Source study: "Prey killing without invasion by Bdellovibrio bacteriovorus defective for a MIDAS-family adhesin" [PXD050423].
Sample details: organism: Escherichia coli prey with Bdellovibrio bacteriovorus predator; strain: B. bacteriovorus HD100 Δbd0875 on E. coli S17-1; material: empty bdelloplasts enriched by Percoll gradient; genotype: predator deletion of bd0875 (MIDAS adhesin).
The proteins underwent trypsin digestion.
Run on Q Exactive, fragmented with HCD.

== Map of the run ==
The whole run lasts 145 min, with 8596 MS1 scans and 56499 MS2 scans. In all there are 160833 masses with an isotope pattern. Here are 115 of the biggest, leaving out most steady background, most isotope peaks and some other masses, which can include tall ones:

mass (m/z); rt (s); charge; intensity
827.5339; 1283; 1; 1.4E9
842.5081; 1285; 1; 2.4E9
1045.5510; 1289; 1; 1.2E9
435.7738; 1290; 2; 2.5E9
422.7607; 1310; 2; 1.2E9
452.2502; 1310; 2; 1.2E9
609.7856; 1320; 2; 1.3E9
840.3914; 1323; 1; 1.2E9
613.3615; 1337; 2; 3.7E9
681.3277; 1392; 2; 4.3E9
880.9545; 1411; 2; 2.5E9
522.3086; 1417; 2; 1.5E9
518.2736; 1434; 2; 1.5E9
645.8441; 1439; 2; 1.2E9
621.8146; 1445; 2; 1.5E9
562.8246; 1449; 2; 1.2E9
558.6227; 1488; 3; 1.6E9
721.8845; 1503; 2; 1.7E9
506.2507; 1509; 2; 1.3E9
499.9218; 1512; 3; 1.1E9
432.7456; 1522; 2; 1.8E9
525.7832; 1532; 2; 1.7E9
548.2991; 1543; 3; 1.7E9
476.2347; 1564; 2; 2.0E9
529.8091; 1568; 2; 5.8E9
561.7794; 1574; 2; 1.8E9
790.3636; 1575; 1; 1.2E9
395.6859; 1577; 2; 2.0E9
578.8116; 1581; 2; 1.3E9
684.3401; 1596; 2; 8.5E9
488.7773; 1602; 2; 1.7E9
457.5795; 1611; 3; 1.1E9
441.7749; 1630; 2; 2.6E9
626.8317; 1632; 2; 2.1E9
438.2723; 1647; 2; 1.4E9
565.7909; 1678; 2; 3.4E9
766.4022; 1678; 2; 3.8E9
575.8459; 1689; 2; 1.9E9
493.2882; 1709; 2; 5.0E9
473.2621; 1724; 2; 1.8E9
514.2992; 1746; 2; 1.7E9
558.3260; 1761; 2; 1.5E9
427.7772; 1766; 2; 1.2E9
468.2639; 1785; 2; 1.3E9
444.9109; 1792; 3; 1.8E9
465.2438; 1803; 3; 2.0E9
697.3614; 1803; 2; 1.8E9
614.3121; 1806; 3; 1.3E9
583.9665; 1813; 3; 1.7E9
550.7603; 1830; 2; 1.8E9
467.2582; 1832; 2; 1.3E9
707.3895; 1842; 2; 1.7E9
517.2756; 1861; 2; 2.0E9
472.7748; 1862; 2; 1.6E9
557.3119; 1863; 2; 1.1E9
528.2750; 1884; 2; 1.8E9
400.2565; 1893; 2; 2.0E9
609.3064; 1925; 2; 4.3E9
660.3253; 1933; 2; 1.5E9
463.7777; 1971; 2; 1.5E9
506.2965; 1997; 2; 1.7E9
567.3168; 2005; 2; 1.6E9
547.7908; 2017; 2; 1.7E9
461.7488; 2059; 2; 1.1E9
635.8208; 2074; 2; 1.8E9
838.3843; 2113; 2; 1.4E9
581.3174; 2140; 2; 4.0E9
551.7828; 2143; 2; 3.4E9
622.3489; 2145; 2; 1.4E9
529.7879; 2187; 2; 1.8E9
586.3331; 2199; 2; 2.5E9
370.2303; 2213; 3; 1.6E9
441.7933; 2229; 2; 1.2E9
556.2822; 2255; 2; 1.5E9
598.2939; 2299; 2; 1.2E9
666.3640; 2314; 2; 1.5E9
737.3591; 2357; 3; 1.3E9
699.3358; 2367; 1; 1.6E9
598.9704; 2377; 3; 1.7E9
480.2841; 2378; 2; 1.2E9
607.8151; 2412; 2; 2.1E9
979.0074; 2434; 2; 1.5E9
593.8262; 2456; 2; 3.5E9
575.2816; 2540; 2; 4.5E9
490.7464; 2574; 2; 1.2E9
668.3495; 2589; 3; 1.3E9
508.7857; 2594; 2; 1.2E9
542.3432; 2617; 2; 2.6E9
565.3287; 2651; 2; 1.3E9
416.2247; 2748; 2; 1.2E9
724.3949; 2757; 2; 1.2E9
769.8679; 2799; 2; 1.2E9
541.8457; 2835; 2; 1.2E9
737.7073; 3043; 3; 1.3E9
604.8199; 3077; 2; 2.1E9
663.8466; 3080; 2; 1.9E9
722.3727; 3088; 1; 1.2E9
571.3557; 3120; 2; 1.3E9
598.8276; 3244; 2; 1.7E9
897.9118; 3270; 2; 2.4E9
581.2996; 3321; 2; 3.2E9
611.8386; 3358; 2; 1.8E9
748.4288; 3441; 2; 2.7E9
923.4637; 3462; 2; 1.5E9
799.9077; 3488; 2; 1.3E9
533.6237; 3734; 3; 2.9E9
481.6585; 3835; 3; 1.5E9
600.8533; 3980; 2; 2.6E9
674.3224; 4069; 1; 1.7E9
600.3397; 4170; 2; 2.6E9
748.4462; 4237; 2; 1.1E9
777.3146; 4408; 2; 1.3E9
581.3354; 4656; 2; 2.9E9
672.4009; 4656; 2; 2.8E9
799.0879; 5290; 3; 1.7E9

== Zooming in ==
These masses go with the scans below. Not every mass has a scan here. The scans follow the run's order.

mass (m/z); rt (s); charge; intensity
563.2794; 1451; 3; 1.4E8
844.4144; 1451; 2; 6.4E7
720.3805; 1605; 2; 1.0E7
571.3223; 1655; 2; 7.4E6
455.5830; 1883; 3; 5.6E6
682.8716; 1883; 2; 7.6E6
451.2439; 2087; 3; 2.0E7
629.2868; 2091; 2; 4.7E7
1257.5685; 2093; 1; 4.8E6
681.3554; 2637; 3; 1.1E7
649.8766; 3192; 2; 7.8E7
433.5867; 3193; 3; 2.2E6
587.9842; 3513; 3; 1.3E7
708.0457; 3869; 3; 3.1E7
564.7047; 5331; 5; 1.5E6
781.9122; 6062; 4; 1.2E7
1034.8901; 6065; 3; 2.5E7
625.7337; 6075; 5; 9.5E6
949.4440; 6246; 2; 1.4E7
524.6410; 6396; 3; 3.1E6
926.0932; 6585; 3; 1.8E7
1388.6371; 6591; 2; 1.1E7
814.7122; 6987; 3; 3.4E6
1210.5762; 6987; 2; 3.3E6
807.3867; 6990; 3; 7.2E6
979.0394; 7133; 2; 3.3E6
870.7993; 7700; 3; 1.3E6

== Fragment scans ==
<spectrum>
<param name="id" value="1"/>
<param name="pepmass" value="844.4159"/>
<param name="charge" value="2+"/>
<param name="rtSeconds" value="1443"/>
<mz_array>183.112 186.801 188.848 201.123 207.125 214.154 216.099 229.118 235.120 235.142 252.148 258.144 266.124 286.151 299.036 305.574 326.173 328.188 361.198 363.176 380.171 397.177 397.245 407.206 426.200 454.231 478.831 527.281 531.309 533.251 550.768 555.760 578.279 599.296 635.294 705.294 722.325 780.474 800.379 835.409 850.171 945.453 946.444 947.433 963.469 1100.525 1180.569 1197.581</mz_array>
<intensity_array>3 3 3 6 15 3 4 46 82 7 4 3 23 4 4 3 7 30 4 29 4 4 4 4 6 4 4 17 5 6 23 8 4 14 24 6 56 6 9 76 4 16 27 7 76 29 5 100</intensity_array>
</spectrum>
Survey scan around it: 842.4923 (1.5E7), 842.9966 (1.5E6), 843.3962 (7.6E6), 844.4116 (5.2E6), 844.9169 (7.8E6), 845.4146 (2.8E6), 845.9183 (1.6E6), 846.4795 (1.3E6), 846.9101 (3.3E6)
Peptide matches: {"LDVYPHQLSGGMSQR": 0.99}
Ions assigned:
ion	m/z
a2	201.12
int. PH-CO	207.13
int. SQ	216.10
b2	229.12
int. PH	235.12
int. LSG	258.14
int. HQ	266.12
y2-NH3	286.15
b3	328.19
int. PHQ	363.18
y10²⁺	550.77
y5	578.28
y11²⁺	599.30
y6	635.29
y7-NH3	705.29
y7	722.33
y8	835.41
y9-H2O	945.45
y9-NH3	946.44
y9	963.47
y10	1100.53
y11-NH3	1180.57
y11	1197.58

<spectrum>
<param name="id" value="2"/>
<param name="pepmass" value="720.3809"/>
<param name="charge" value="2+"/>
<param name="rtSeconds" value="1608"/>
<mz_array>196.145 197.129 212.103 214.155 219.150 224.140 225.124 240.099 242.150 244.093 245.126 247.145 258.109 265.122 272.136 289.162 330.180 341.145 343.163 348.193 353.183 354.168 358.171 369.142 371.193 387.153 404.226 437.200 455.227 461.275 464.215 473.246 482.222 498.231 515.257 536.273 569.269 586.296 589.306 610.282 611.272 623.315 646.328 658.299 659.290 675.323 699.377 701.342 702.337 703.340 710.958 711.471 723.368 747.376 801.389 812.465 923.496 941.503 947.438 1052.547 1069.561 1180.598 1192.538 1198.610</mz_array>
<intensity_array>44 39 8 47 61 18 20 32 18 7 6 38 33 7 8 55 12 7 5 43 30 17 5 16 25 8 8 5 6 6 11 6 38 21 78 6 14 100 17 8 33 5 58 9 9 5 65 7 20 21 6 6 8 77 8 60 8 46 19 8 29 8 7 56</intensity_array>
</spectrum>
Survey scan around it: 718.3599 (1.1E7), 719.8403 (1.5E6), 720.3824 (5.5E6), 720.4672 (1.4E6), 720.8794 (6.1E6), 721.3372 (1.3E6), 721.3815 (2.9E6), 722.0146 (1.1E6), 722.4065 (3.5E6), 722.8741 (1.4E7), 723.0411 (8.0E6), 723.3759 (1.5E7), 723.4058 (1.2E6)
Peptide matches: {"QIEQELIAPENR": 0.99}
Ions assigned:
ion	m/z
a2	214.16
b2-H2O	224.14
b2-NH3	225.12
int. EQ-H2O	240.10
b2	242.15
int. EN	244.09
int. EQ	258.11
y2-NH3	272.14
y2	289.16
int. PEN	341.15
b3-H2O	353.18
b3-NH3	354.17
int. EQE-H2O	369.14
b3	371.19
int. EQE	387.15
b4-NH3	482.22
y4-NH3	498.23
y4	515.26
y5-NH3	569.27
y5	586.30
b5-H2O	610.28
b5-NH3	611.27
y6	699.38
b6-H2O	723.37
y7	812.47
y8-H2O	923.50
y8	941.50
y9-NH3	1052.55
y9	1069.56
y10-H2O	1180.60
y10	1198.61

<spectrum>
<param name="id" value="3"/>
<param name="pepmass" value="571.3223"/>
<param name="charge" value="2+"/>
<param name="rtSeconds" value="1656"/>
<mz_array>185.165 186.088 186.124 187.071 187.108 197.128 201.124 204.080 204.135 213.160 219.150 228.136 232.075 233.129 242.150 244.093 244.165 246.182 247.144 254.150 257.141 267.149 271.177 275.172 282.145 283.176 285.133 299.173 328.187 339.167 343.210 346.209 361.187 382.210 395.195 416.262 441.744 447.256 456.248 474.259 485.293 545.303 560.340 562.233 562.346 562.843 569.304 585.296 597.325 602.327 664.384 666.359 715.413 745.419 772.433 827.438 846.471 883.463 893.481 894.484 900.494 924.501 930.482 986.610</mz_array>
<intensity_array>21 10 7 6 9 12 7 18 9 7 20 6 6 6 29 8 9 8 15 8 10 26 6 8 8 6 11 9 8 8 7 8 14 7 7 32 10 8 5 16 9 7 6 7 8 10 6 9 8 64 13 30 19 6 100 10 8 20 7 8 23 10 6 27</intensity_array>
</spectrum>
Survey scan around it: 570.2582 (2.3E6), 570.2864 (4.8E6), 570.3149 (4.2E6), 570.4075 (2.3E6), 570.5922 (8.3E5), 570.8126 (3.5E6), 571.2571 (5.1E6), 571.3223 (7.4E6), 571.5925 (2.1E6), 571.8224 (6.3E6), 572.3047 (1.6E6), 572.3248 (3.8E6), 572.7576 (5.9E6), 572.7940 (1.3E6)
Peptide matches: {"GALQGIGEGIAR": 0.99}
Ions assigned:
ion	m/z
int. GIG	228.14
b3	242.15
int. GEG	244.09
int. LQG	299.17
y4	416.26
y9-H2O²⁺	441.74
y5	545.30
y6-NH3	585.30
y6	602.33
y7	715.41
y8	772.43
y9-NH3	883.46
y9	900.49

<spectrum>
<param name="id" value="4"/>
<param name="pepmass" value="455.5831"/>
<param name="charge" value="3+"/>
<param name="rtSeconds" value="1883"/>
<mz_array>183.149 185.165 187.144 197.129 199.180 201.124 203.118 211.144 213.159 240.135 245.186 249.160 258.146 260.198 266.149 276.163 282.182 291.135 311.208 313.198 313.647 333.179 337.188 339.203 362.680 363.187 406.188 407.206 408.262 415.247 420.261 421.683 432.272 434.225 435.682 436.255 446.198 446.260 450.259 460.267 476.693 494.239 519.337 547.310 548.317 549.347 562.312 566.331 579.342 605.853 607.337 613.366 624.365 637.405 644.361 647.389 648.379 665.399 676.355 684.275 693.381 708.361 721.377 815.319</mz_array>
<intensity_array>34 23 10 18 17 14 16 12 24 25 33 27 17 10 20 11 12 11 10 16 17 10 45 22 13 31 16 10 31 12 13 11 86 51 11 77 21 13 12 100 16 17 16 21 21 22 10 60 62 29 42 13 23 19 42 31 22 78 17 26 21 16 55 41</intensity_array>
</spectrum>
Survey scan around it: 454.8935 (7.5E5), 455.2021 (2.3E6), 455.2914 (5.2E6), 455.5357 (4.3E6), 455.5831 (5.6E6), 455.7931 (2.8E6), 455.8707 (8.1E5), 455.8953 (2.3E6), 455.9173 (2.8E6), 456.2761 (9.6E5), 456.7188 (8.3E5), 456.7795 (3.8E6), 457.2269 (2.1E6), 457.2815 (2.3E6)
Peptide matches: {"RVGFFNPIASEK": 0.99}
Ions assigned:
ion	m/z
y2-H2O	258.15
int. PIA	282.18
b3	313.20
y3	363.19
a4	432.27
y4	434.23
b4	460.27
y5	547.31
a5	579.34
b5	607.34
y6	644.36
a6	693.38
b6	721.38

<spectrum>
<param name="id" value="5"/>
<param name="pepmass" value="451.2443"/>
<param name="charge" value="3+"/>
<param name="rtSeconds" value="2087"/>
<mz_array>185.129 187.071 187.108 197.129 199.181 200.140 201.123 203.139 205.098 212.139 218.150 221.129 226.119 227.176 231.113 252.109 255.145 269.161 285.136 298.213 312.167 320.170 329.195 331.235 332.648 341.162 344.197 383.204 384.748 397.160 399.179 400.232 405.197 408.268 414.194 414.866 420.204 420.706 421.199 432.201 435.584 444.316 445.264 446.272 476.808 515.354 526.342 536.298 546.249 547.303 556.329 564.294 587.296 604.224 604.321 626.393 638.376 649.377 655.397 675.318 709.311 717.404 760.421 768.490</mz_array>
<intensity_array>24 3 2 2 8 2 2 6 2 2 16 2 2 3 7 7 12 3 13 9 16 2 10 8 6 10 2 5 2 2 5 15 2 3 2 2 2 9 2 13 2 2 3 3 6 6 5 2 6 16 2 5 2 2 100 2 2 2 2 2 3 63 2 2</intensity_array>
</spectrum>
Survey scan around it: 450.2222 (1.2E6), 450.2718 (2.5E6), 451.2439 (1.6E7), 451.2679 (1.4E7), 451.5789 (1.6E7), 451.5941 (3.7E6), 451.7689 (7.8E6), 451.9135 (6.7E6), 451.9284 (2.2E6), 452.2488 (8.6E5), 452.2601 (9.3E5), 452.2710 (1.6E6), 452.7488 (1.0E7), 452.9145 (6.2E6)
Peptide matches: {"FFHNYQALLAK": 0.90}
Ions assigned:
ion	m/z
y2-H2O	200.14
y2-NH3	201.12
y2	218.15
y3	331.24
b3-H2O	414.19
b3	432.20
y4	444.32
y5	515.35
b4	546.25
y6-NH3	626.39
b5	709.31

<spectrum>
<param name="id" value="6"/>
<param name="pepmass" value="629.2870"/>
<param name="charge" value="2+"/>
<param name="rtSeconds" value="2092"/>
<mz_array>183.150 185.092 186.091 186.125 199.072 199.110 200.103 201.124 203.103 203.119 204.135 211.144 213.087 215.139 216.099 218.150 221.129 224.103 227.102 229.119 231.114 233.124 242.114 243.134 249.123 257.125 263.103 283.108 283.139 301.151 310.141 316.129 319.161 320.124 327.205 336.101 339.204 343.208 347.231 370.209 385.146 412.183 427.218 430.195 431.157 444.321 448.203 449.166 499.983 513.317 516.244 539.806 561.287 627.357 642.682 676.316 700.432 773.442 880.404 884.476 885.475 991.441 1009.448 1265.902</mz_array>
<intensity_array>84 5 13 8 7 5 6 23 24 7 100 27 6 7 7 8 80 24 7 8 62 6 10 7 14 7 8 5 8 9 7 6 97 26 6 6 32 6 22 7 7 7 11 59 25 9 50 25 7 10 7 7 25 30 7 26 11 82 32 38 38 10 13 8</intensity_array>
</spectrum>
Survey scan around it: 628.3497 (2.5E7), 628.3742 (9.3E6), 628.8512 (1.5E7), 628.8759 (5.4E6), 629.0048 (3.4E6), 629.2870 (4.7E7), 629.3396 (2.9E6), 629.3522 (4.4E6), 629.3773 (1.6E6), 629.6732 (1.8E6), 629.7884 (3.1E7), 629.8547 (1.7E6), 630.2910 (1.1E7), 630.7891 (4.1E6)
Peptide matches: {"FTEGFDIEN(deam)GK": 0.99}
Ions assigned:
ion	m/z
y2-H2O	186.13
int. DI-CO	201.12
y2	204.14
int. IE-CO	215.14
a2	221.13
int. DI	229.12
b2-H2O	231.11
int. IE	243.13
b2	249.12
int. FD	263.10
y3-H2O	301.15
y3	319.16
int. GFD	320.12
y4-H2O	430.20
y4	448.20
int. EGFD	449.17
y5	561.29
y6	676.32
y8	880.40
y9-H2O	991.44
y9	1009.45

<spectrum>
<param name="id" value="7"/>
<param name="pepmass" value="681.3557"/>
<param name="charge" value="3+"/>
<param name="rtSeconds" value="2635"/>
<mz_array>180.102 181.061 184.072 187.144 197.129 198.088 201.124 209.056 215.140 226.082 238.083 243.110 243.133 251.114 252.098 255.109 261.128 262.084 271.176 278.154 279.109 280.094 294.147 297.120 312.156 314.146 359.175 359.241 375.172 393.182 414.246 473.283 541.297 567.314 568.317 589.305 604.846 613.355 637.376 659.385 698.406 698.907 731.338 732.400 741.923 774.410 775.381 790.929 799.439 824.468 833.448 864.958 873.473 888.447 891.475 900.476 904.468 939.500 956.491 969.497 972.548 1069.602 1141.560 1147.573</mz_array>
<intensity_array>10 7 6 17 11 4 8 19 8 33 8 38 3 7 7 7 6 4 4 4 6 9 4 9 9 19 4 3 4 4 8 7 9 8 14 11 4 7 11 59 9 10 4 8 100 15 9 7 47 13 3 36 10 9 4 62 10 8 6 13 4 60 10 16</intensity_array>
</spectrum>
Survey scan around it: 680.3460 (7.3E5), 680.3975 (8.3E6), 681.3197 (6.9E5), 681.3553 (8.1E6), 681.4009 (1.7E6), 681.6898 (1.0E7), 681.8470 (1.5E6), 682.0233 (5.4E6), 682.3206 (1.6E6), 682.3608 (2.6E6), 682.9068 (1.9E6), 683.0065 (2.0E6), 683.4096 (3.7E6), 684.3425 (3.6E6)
Peptide matches: {"NQAMDSGLRPVVDSVNAIR": 0.99}
Ions assigned:
ion	m/z
int. PV	197.13
b2-NH3	226.08
b2	243.11
y2-NH3	271.18
b3-NH3	297.12
b3	314.15
y3	359.24
int. SGLR	414.25
y4	473.28
y11-NH3²⁺	604.85
y11²⁺	613.36
y6	659.39
y13²⁺	698.41
y13²⁺+i	698.91
y14²⁺	741.92
y7	774.41
y15-NH3²⁺	790.93
y15²⁺	799.44
y16²⁺	864.96
y8	873.47
y17-H2O²⁺	891.48
y17²⁺	900.48
y9	972.55
y10	1069.60

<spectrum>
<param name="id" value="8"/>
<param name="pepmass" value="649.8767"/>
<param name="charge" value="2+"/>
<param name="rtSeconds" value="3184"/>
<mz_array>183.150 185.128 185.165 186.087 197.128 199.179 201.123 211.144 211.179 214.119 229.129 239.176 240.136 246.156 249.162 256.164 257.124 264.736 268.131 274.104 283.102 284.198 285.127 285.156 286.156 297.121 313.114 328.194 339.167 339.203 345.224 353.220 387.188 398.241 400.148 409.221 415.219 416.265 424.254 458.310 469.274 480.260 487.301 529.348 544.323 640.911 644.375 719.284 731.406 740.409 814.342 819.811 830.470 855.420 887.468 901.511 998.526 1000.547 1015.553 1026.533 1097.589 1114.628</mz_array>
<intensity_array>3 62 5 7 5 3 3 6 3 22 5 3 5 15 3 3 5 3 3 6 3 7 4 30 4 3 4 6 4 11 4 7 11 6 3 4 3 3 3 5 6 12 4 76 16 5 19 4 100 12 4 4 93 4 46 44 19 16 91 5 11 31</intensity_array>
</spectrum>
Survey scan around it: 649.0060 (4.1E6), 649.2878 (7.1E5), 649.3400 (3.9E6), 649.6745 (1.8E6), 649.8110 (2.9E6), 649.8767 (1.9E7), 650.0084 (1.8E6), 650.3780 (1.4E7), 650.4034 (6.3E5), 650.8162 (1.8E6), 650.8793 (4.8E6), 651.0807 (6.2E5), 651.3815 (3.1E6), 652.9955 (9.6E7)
Peptide matches: {"ALVNAVSDALVAR": 0.99}
Ions assigned:
ion	m/z
b2	185.13
int. NA	186.09
int. VN	214.12
y2-NH3	229.13
y2	246.16
int. SDA	274.10
b3	284.20
int. VNA	285.16
y3-NH3	328.19
y3	345.22
int. SDAL	387.19
b4	398.24
y4	458.31
b5	469.27
y5	529.35
y6	644.38
y7	731.41
y8	830.47
y9	901.51
y10-NH3	998.53
y10	1015.55
y11-NH3	1097.59
y11	1114.63

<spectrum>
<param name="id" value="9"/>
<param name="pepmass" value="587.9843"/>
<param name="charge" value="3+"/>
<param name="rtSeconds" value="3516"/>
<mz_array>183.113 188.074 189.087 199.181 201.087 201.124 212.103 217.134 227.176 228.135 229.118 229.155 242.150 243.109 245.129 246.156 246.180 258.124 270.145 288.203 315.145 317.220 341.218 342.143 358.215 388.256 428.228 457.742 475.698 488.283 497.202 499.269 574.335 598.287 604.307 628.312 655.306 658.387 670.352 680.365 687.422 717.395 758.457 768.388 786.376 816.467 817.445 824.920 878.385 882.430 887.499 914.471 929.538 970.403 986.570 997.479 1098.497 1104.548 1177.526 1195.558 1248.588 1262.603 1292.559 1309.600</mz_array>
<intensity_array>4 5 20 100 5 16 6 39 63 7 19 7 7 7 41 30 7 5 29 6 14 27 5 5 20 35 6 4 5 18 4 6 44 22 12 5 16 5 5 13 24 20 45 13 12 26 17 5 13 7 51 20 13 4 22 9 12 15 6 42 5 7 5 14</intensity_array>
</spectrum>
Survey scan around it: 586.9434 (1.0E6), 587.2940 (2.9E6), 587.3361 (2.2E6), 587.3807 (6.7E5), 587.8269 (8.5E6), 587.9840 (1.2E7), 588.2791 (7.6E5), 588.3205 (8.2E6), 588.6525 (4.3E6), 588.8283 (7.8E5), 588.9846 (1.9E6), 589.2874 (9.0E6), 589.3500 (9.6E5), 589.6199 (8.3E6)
Peptide matches: {"ILLINPTDSDAVGNAVK with a sodium ion in place of a proton (+21.982 Da) (unlocalised)": 0.90}
Ions assigned:
ion	m/z
a2	199.18
b2	227.18
int. AVG	228.14
y2-NH3	229.16
int. GNA	243.11
y2	246.18
y3	317.22
int. LIN	341.22
y5	488.28
y12²⁺	598.29
y13²⁺	655.31
y7	658.39
y15²⁺	768.39
y16²⁺	824.92
y9	882.43
y11	1098.50
b10	1104.55
y12-H2O	1177.53
y12	1195.56
y13-NH3	1292.56
y13	1309.60

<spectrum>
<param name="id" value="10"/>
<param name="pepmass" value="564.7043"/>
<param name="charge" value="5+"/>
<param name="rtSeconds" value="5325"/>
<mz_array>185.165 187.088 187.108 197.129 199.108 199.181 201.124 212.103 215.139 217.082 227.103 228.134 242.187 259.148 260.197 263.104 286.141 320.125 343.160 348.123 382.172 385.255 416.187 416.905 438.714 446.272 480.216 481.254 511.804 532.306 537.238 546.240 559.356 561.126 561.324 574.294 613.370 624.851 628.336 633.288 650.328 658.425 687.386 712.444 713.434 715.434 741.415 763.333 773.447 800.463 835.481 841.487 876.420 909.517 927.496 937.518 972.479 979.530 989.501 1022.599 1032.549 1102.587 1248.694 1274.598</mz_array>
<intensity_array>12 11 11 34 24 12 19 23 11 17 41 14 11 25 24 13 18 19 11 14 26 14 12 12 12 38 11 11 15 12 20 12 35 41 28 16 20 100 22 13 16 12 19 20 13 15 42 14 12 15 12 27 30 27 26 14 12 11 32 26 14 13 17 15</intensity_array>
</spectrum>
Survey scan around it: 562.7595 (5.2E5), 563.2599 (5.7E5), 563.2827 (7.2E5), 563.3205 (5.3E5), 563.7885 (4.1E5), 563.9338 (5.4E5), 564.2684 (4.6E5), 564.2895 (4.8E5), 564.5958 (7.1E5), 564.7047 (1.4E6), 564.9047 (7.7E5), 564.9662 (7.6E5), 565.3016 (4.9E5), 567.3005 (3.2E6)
Peptide matches: {"LKAEEGIWMTDVPVPELGHNDLLIK at M+2": 0.90}
Ions assigned:
ion	m/z
b2	242.19
y2	260.20
int. NDL	343.16
int. MTD	348.12
y11³⁺	416.91
y9²⁺	511.80
y11²⁺	624.85
b6	628.34
y6	715.43
b7	741.42
y8	909.52
b8	927.50
y9	1022.60
y11	1248.69

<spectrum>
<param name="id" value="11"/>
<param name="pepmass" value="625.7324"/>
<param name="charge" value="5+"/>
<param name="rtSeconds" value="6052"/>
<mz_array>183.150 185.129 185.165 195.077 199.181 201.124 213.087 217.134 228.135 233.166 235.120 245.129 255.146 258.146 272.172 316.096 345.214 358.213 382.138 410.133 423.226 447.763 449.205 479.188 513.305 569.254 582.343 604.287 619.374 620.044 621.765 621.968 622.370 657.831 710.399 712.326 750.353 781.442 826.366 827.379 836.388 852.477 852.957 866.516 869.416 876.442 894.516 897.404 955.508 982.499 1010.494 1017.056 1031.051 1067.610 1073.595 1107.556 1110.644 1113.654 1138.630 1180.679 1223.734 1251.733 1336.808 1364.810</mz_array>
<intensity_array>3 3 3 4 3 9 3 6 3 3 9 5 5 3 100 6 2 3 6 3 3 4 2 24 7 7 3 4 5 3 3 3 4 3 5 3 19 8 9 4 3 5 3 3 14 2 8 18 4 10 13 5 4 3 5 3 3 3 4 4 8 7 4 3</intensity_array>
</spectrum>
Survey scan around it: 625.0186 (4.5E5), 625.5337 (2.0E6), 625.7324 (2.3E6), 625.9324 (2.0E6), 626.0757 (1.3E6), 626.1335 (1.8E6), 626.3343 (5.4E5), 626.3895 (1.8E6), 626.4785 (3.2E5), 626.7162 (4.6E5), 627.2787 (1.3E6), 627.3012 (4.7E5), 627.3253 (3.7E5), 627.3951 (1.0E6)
Peptide matches: {"TVINFDNAIIAAGSRPIELPFIPHEDPR, carrying a sodium ion in place of a proton (+21.982 Da) at an undetermined site": 0.40}
Ions assigned:
ion	m/z
int. AI	185.13
b2	201.12
int. DP	213.09
int. PF-CO	217.13
int. IN	228.14
int. PH	235.12
int. PF	245.13
y2-NH3	255.15
y2	272.17
int. LPF	358.21
int. HED	382.14
int. PHED	479.19
b6	712.33
y6	750.35
b7	826.37
a8	869.42
b8	897.40
a9	982.50
b9	1010.49
y9	1107.56

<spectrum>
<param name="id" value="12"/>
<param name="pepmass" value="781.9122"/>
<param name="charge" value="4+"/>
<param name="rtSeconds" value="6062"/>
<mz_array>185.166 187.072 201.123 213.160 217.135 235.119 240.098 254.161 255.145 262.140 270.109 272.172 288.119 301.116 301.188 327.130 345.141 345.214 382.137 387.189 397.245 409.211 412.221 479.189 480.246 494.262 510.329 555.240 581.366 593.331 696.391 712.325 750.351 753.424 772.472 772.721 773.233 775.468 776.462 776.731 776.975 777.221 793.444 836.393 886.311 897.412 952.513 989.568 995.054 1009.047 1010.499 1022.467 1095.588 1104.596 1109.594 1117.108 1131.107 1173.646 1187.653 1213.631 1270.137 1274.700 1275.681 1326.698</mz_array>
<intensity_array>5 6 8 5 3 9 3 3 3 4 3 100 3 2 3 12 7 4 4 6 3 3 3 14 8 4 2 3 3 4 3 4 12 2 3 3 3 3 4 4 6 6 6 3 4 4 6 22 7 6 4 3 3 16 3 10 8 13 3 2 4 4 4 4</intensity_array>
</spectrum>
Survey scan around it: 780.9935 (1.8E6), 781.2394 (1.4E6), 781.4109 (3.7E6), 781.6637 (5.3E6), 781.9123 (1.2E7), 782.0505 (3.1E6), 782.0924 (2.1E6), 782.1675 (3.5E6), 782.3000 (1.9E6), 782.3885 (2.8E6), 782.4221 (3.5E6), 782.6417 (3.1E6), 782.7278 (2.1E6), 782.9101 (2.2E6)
Peptide matches: {"TVINFDNAIIAAGSRPIELPFIPHEDPR with a sodium ion in place of a proton (+21.982 Da) (unlocalised)": 0.40}
Ions assigned:
ion	m/z
b2	201.12
y2-H2O	254.16
y2-NH3	255.15
y2	272.17
int. HED	382.14
int. PHED	479.19
b6	712.33
y6	750.35
b8	897.41
b9	1010.50
y23²⁺	1275.68

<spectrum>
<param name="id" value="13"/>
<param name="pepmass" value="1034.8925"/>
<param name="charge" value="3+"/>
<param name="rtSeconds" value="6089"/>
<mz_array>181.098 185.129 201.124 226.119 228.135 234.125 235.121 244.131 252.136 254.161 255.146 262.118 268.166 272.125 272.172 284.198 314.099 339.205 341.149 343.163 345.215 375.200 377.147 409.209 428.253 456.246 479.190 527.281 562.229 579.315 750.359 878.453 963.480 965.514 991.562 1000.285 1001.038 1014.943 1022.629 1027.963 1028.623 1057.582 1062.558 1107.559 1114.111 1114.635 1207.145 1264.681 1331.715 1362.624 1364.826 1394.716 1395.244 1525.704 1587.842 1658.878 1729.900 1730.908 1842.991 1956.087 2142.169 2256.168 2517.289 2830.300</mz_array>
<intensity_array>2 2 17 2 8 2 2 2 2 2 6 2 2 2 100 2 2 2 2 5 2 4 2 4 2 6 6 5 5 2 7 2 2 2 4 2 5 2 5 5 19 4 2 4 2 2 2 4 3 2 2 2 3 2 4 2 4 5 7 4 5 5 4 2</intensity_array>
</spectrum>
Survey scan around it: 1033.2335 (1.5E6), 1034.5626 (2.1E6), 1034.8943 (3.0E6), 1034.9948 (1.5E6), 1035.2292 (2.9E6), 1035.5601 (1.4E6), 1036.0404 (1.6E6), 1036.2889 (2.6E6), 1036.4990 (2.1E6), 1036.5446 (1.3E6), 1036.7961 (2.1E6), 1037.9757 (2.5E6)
Peptide matches: {"TVINFDNAIIAAGSRPIQLPFIPHEDPR at M+1": 0.85}
Ions assigned:
ion	m/z
int. AI	185.13
b2	201.12
int. IN	228.14
int. NF-CO	234.13
int. PH	235.12
y2-H2O	254.16
y2-NH3	255.15
int. NF	262.12
y2	272.17
int. PIQ	339.21
int. INF	375.20
int. NFD	377.15
b4	428.25
int. PHED	479.19
y6	750.36
y17²⁺	965.51
y18²⁺	1001.04
y19²⁺	1057.58
y9	1107.56
y20²⁺	1114.11
y25²⁺	1394.72

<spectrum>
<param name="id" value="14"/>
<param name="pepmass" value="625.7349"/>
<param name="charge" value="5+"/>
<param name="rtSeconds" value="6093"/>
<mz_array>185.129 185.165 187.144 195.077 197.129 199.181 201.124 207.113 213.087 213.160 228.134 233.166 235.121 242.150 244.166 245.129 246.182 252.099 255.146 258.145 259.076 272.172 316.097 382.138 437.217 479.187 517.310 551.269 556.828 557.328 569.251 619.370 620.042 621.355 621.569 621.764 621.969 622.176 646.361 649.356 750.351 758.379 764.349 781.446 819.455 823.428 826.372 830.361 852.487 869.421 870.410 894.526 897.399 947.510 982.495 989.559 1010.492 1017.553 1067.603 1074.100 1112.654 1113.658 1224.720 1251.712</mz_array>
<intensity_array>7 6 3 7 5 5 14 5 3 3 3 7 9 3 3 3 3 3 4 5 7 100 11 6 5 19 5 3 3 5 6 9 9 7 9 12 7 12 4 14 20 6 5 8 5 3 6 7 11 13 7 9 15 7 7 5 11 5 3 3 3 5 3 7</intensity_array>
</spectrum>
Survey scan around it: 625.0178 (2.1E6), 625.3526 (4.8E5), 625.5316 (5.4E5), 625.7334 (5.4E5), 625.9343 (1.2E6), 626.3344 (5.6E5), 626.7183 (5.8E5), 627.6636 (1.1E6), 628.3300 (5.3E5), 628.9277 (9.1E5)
Peptide matches: {"TVINFDNAIIAAGSRPIELPFIPHEDPR and a sodium ion in place of a proton (+21.982 Da), position not fixed by the fragments": 0.40}
Ions assigned:
ion	m/z
b2	201.12
y2-NH3	255.15
y2	272.17
int. HED	382.14
int. PHED	479.19
y6	750.35
b7	826.37
a9	982.50
b9	1010.49

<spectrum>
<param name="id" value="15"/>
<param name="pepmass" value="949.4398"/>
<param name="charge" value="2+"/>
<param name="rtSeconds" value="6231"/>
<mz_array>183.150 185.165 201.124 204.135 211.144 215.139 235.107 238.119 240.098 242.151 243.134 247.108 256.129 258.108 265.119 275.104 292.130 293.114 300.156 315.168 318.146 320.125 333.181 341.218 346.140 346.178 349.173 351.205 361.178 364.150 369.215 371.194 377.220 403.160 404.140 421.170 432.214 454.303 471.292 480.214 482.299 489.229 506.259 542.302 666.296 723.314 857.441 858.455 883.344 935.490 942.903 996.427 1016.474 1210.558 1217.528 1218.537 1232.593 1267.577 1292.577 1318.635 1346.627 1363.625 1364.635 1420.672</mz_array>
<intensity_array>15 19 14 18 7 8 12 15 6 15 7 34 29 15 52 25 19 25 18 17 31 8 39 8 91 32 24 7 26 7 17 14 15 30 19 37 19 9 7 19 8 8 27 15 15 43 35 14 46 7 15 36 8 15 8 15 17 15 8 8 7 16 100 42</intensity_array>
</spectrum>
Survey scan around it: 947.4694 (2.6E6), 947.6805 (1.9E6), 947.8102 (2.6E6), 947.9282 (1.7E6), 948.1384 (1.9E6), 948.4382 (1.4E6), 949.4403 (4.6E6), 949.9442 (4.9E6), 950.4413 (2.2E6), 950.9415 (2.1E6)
Peptide matches: {"EYAGIPGTLLC(cam)GWMSDK": 0.45, "EYAGIPGTLIC(cam)GWMSDK": 0.45}
The sequence fits with Ile and with Leu.
Ions assigned for the first candidate:
ion	m/z
int. IP-CO	183.15
int. IP	211.14
int. TL	215.14
int. YA	235.11
int. PGT-H2O	238.12
int. AGI	242.15
int. PGT	256.13
a2	265.12
b2-H2O	275.10
int. YAG	292.13
b2	293.11
b3-H2O	346.14
y3	349.17
b3	364.15
int. IPGT	369.22
b4-H2O	403.16
int. C(cam)GW	404.14
b4	421.17
y4	480.21
int. PGTLL	482.30
y5	666.30
y6	723.31
y7	883.34
y8	996.43
y10	1210.56
b12	1232.59
y11	1267.58
y12-H2O	1346.63
y12	1364.64

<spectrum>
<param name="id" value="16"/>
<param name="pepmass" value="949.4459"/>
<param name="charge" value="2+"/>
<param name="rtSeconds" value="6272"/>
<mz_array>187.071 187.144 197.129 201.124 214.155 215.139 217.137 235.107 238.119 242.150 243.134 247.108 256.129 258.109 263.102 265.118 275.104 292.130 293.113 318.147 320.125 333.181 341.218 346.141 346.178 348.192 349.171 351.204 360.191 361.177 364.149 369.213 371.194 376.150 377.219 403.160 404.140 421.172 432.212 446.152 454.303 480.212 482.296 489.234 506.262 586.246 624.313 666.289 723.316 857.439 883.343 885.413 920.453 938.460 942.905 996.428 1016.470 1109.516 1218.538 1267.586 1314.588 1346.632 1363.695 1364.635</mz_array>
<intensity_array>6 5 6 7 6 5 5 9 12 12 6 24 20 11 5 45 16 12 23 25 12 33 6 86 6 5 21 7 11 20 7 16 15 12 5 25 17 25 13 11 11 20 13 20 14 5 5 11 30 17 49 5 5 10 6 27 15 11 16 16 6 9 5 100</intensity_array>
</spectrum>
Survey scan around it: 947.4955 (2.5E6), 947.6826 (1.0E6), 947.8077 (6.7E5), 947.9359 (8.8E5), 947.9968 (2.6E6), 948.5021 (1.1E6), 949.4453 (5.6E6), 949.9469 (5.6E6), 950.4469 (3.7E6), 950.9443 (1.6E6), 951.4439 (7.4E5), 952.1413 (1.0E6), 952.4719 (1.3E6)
Peptide matches: {"EYAGIPGTLLC(cam)GWMSDK": 0.50, "EYAGIPGTLIC(cam)GWMSDK": 0.50}
The sequence fits with Ile and with Leu.
Ions assigned for the first candidate:
ion	m/z
int. TL-CO	187.14
int. TL-H2O	197.13
int. TL	215.14
int. YA	235.11
int. PGT-H2O	238.12
int. AGI	242.15
int. PGT	256.13
a2	265.12
b2-H2O	275.10
int. YAG	292.13
b2	293.11
b3-H2O	346.14
y3	349.17
b3	364.15
int. IPGT	369.21
b4-H2O	403.16
int. C(cam)GW	404.14
b4	421.17
y4	480.21
int. PGTLL	482.30
y5	666.29
y6	723.32
y7	883.34
y8	996.43
y9	1109.52
y11	1267.59
y12-H2O	1346.63
y12	1364.64

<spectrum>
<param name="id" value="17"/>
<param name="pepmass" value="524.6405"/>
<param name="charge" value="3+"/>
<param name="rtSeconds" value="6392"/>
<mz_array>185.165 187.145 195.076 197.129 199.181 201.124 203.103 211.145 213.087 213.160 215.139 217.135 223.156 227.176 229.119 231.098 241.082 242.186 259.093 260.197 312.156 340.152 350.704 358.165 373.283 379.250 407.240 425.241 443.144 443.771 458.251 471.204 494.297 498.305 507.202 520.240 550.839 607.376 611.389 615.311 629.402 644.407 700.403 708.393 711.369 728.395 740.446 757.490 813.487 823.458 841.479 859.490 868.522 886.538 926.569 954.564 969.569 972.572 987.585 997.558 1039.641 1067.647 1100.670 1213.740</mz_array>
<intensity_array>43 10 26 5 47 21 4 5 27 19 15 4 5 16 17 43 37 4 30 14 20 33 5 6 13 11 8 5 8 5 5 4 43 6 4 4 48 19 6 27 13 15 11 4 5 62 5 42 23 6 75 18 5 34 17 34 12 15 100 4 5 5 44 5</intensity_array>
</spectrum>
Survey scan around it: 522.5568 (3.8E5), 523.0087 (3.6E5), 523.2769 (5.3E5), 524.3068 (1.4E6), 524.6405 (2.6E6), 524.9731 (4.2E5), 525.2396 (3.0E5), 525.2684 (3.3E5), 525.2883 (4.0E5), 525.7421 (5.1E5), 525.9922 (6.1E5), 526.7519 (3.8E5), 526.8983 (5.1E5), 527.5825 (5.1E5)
Peptide matches: {"EEVLLTEIRDLLK at M+1": 0.99}
Ions assigned:
ion	m/z
int. VL-CO	185.17
y3²⁺	187.15
int. LT-H2O	197.13
int. LL-CO	199.18
int. EV-CO	201.12
int. VL	213.16
int. LT	215.14
int. LL	227.18
int. EV	229.12
a2	231.10
b2-H2O	241.08
y2-H2O	242.19
b2	259.09
y2	260.20
b3-H2O	340.15
b3	358.17
y3	373.28
y6²⁺	379.25
y7²⁺	443.77
y8²⁺	494.30
int. IRDL	498.31
y9²⁺	550.84
y10²⁺	607.38
y5	644.41
y6	757.49
y7-H2O	868.52
y7	886.54
y8-H2O	969.57
y8	987.59
y9	1100.67
y10	1213.74

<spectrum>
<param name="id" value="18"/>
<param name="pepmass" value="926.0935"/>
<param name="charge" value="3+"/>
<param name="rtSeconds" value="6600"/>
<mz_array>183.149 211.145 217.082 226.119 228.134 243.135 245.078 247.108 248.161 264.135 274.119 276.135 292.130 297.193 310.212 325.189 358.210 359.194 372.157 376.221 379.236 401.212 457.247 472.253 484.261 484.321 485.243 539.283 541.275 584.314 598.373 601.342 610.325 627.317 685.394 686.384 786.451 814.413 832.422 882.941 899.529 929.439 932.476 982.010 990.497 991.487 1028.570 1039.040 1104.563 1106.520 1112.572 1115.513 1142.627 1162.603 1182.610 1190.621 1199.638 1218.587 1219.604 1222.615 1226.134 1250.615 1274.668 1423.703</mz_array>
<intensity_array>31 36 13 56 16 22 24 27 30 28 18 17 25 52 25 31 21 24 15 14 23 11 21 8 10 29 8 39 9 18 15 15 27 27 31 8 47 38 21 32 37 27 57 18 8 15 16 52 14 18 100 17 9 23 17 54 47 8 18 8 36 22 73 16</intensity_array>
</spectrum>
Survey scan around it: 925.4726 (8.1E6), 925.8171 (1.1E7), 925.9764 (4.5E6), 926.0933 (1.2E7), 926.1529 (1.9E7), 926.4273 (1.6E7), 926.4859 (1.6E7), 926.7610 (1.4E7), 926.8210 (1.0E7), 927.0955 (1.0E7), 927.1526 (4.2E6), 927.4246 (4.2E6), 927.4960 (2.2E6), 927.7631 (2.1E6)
Peptide matches: {"QYPIVSIEDGLDESDWDGFAYQTK": 0.90}
Ions assigned:
ion	m/z
y2	248.16
a2	264.14
b2-H2O	274.12
int. GFA	276.14
b2	292.13
int. PIV	310.21
y3-H2O	358.21
y3-NH3	359.19
b3-NH3	372.16
y3	376.22
b4-H2O	484.26
b4-NH3	485.24
y4	539.28
b5-NH3	584.31
b5	601.34
y5	610.33
y7	814.41
y8	929.44
y9	1115.51

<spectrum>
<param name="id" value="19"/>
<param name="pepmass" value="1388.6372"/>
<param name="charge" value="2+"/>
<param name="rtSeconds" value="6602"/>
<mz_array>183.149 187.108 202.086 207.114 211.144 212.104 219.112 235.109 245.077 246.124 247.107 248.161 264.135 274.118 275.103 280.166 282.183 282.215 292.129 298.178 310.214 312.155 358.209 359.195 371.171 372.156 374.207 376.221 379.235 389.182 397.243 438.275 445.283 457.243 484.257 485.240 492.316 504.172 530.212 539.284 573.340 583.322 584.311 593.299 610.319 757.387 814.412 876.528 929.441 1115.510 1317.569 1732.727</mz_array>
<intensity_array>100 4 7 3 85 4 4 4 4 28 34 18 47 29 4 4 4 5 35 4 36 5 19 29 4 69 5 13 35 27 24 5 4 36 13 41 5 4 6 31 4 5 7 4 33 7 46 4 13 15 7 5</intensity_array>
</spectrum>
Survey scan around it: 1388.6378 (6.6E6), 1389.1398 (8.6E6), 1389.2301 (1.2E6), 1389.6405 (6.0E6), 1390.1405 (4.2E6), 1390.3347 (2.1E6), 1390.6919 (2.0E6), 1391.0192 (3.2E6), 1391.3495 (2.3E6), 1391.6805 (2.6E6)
Same neutral mass as scan 18, at another charge and at about the same time. Shared peaks include that scan's b2, y2, y3, y4, y5, y7, y8 and y9.
Peptide matches: {"QYPIVSIEDGLDESDWDGFAYQTK": 0.90}
Ions assigned:
ion	m/z
int. PI-CO	183.15
int. VS	187.11
int. AY-CO	207.11
int. PI	211.14
int. FA	219.11
int. AY	235.11
int. ED	245.08
y2	248.16
a2	264.14
b2-H2O	274.12
b2-NH3	275.10
b2	292.13
int. PIV	310.21
y3-H2O	358.21
y3-NH3	359.20
b3-H2O	371.17
b3-NH3	372.16
int. YPI	374.21
y3	376.22
b3	389.18
int. PIVS	397.24
b4-H2O	484.26
b4-NH3	485.24
int. SDWD	504.17
y4	539.28
b5-H2O	583.32
b5-NH3	584.31
y5-NH3	593.30
y5	610.32
y6	757.39
y7	814.41
y8	929.44
y9	1115.51
y11	1317.57

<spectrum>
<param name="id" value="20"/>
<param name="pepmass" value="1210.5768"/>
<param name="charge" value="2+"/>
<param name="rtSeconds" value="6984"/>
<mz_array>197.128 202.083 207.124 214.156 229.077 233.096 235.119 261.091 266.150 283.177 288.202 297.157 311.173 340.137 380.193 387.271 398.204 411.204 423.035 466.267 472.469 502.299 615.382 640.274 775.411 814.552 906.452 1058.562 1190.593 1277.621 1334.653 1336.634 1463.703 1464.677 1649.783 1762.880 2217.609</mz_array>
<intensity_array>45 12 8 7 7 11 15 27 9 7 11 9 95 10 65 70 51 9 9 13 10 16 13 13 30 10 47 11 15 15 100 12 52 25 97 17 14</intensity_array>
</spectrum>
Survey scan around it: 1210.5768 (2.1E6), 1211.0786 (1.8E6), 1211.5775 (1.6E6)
Peptide matches: {"EMPVNSIWEGSGNIMC(cam)LDVLR": 0.99}
Ions assigned:
ion	m/z
int. PV	197.13
int. NS	202.08
a2	233.10
b2	261.09
y2	288.20
int. PVN	311.17
b3-H2O	340.14
y3	387.27
int. PVNS	398.20
y4	502.30
y5	615.38
b6-H2O	640.27
y6	775.41
y7	906.45
y10	1190.59
y11	1277.62
y12	1334.65
y13	1463.70
y14	1649.78
y15	1762.88

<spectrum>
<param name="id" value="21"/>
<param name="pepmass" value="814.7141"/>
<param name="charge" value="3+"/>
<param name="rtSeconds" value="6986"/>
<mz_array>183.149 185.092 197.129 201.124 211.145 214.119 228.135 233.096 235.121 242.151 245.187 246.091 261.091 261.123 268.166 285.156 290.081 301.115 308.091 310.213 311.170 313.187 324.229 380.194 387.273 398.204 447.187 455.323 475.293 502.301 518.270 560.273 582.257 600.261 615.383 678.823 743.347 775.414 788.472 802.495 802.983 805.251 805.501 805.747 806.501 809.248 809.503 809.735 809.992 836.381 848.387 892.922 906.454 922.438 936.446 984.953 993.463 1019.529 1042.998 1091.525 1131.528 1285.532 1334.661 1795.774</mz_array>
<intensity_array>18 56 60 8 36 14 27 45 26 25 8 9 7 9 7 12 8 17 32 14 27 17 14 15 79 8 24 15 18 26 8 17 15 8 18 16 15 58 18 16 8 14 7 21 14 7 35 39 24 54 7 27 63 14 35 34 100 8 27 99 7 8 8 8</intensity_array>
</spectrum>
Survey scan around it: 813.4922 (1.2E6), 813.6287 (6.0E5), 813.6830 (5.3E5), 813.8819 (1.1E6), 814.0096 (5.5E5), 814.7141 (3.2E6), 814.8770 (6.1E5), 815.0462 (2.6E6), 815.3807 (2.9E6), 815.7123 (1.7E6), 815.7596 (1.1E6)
Compared with scan 20, the neutral mass is about 21.98 Da heavier. Shared peaks include that scan's b2, y3, y4, y5, y6, y7 and y12.
Peptide matches: {"EMPVNSIWEGSGNIMC(cam)LDVLR, carrying a sodium ion in place of a proton (+21.982 Da) at an undetermined site": 0.90}
Ions assigned:
ion	m/z
int. PV	197.13
int. SI	201.12
int. VN	214.12
int. NI	228.14
a2	233.10
b2	261.09
int. GNI	285.16
int. PVN	311.17
y3	387.27
int. PVNS	398.20
y4	502.30
y5	615.38
y13²⁺	743.35
y6	775.41
y14²⁺	836.38
y15²⁺	892.92
y7	906.45
y16²⁺	936.45
y17-NH3²⁺	984.95
y17²⁺	993.46
y8	1019.53
y18²⁺	1043.00
y19²⁺	1091.53
y12	1334.66

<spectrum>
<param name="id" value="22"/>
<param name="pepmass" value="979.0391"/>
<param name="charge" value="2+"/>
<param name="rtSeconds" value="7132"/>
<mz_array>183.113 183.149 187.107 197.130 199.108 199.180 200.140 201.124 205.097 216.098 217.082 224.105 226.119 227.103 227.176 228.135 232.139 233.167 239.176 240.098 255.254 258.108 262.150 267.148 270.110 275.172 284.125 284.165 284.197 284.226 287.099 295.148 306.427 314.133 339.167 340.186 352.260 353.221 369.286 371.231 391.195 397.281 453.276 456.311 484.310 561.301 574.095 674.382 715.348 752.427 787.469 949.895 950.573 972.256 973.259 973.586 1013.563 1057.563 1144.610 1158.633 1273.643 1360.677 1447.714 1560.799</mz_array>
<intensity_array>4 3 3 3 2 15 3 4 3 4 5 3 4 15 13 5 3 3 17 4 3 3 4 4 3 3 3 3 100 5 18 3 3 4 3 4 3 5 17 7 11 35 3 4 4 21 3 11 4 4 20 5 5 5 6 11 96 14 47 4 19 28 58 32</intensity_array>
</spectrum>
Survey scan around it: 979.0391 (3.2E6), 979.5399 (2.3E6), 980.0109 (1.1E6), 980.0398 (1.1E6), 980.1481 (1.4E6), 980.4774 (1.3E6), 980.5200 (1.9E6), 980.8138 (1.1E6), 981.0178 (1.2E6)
Peptide matches: {"GIIIISSEMPELLGITDR": 0.99}
Ions assigned:
ion	m/z
int. IS-H2O	183.11
int. PE-CO	199.11
int. II-CO	199.18
int. IS	201.12
int. SE	217.08
int. PE	227.10
int. II	227.18
b3	284.20
int. PEL	340.19
a4	369.29
y3	391.20
b4	397.28
y5	561.30
y6	674.38
y13-H2O²⁺	715.35
y7	787.47
y9	1013.56
y10	1144.61
y11	1273.64
y12	1360.68
y13	1447.71
y14	1560.80

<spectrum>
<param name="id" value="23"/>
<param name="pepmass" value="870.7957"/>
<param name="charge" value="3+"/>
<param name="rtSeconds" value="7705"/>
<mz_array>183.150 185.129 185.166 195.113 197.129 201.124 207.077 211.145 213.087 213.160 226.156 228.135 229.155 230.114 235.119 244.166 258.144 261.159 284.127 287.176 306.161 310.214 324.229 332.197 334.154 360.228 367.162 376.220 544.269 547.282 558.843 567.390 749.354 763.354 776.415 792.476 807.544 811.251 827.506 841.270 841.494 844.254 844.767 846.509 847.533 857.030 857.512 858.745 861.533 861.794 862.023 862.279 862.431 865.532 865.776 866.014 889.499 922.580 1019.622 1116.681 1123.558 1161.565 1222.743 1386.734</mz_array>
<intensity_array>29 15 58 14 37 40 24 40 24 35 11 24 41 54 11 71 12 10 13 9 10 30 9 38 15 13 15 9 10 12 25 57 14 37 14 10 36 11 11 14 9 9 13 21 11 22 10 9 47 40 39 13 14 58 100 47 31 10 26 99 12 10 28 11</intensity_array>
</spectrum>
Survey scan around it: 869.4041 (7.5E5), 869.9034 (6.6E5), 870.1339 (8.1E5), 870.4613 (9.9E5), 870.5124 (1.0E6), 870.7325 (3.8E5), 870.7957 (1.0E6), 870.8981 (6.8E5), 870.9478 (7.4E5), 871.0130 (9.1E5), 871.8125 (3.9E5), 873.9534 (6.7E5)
Peptide matches: {"VIFLVPHGWGVDIPAM(ox)LMASQGQK": 0.55, "VIFLVPHGWAVDIPAMLMASQGQK at M+2": 0.05}
More than one peptide fits the precursor and some of the fragments.
Ions assigned for the first candidate:
ion	m/z
a2	185.17
b2	213.16
y2-NH3	258.14
y3	332.20
b3	360.23
y5	547.28
y7	749.35
y8	862.43

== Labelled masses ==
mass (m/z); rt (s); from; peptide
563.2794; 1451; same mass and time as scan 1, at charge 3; LDVYPHQLSGGMSQR
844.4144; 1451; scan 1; LDVYPHQLSGGMSQR
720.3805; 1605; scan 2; QIEQELIAPENR
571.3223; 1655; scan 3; GALQGIGEGIAR
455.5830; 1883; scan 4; RVGFFNPIASEK
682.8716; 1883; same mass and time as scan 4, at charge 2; RVGFFNPIASEK
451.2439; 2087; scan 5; FFHNYQALLAK
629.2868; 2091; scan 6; FTEGFDIEN(deam)GK
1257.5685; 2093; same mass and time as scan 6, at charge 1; FTEGFDIEN(deam)GK
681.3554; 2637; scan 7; NQAMDSGLRPVVDSVNAIR
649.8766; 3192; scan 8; ALVNAVSDALVAR
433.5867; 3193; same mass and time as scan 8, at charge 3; ALVNAVSDALVAR
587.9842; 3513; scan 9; ILLINPTDSDAVGNAVK + a sodium ion in place of a proton (+21.982 Da) (site open)
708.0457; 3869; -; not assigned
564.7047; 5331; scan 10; LKAEEGIWMTDVPVPELGHNDLLIK at M+2
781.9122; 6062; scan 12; TVINFDNAIIAAGSRPIELPFIPHEDPR plus a sodium ion in place of a proton (+21.982 Da), site not determined (only a guess)
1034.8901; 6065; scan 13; TVINFDNAIIAAGSRPIQLPFIPHEDPR at M+1
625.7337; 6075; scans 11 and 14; TVINFDNAIIAAGSRPIELPFIPHEDPR and a sodium ion in place of a proton (+21.982 Da), position not fixed by the fragments (only a guess)
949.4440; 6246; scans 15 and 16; EYAGIPGTLLC(cam)GWMSDK (I or L uncertain)
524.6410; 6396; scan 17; EEVLLTEIRDLLK at M+1
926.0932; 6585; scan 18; QYPIVSIEDGLDESDWDGFAYQTK
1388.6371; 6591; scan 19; QYPIVSIEDGLDESDWDGFAYQTK
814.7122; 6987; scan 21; EMPVNSIWEGSGNIMC(cam)LDVLR + a sodium ion in place of a proton (+21.982 Da) (site open)
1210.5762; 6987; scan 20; EMPVNSIWEGSGNIMC(cam)LDVLR
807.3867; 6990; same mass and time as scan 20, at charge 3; EMPVNSIWEGSGNIMC(cam)LDVLR
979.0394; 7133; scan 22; GIIIISSEMPELLGITDR
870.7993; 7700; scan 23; VIFLVPHGWGVDIPAM(ox)LMASQGQK (uncertain)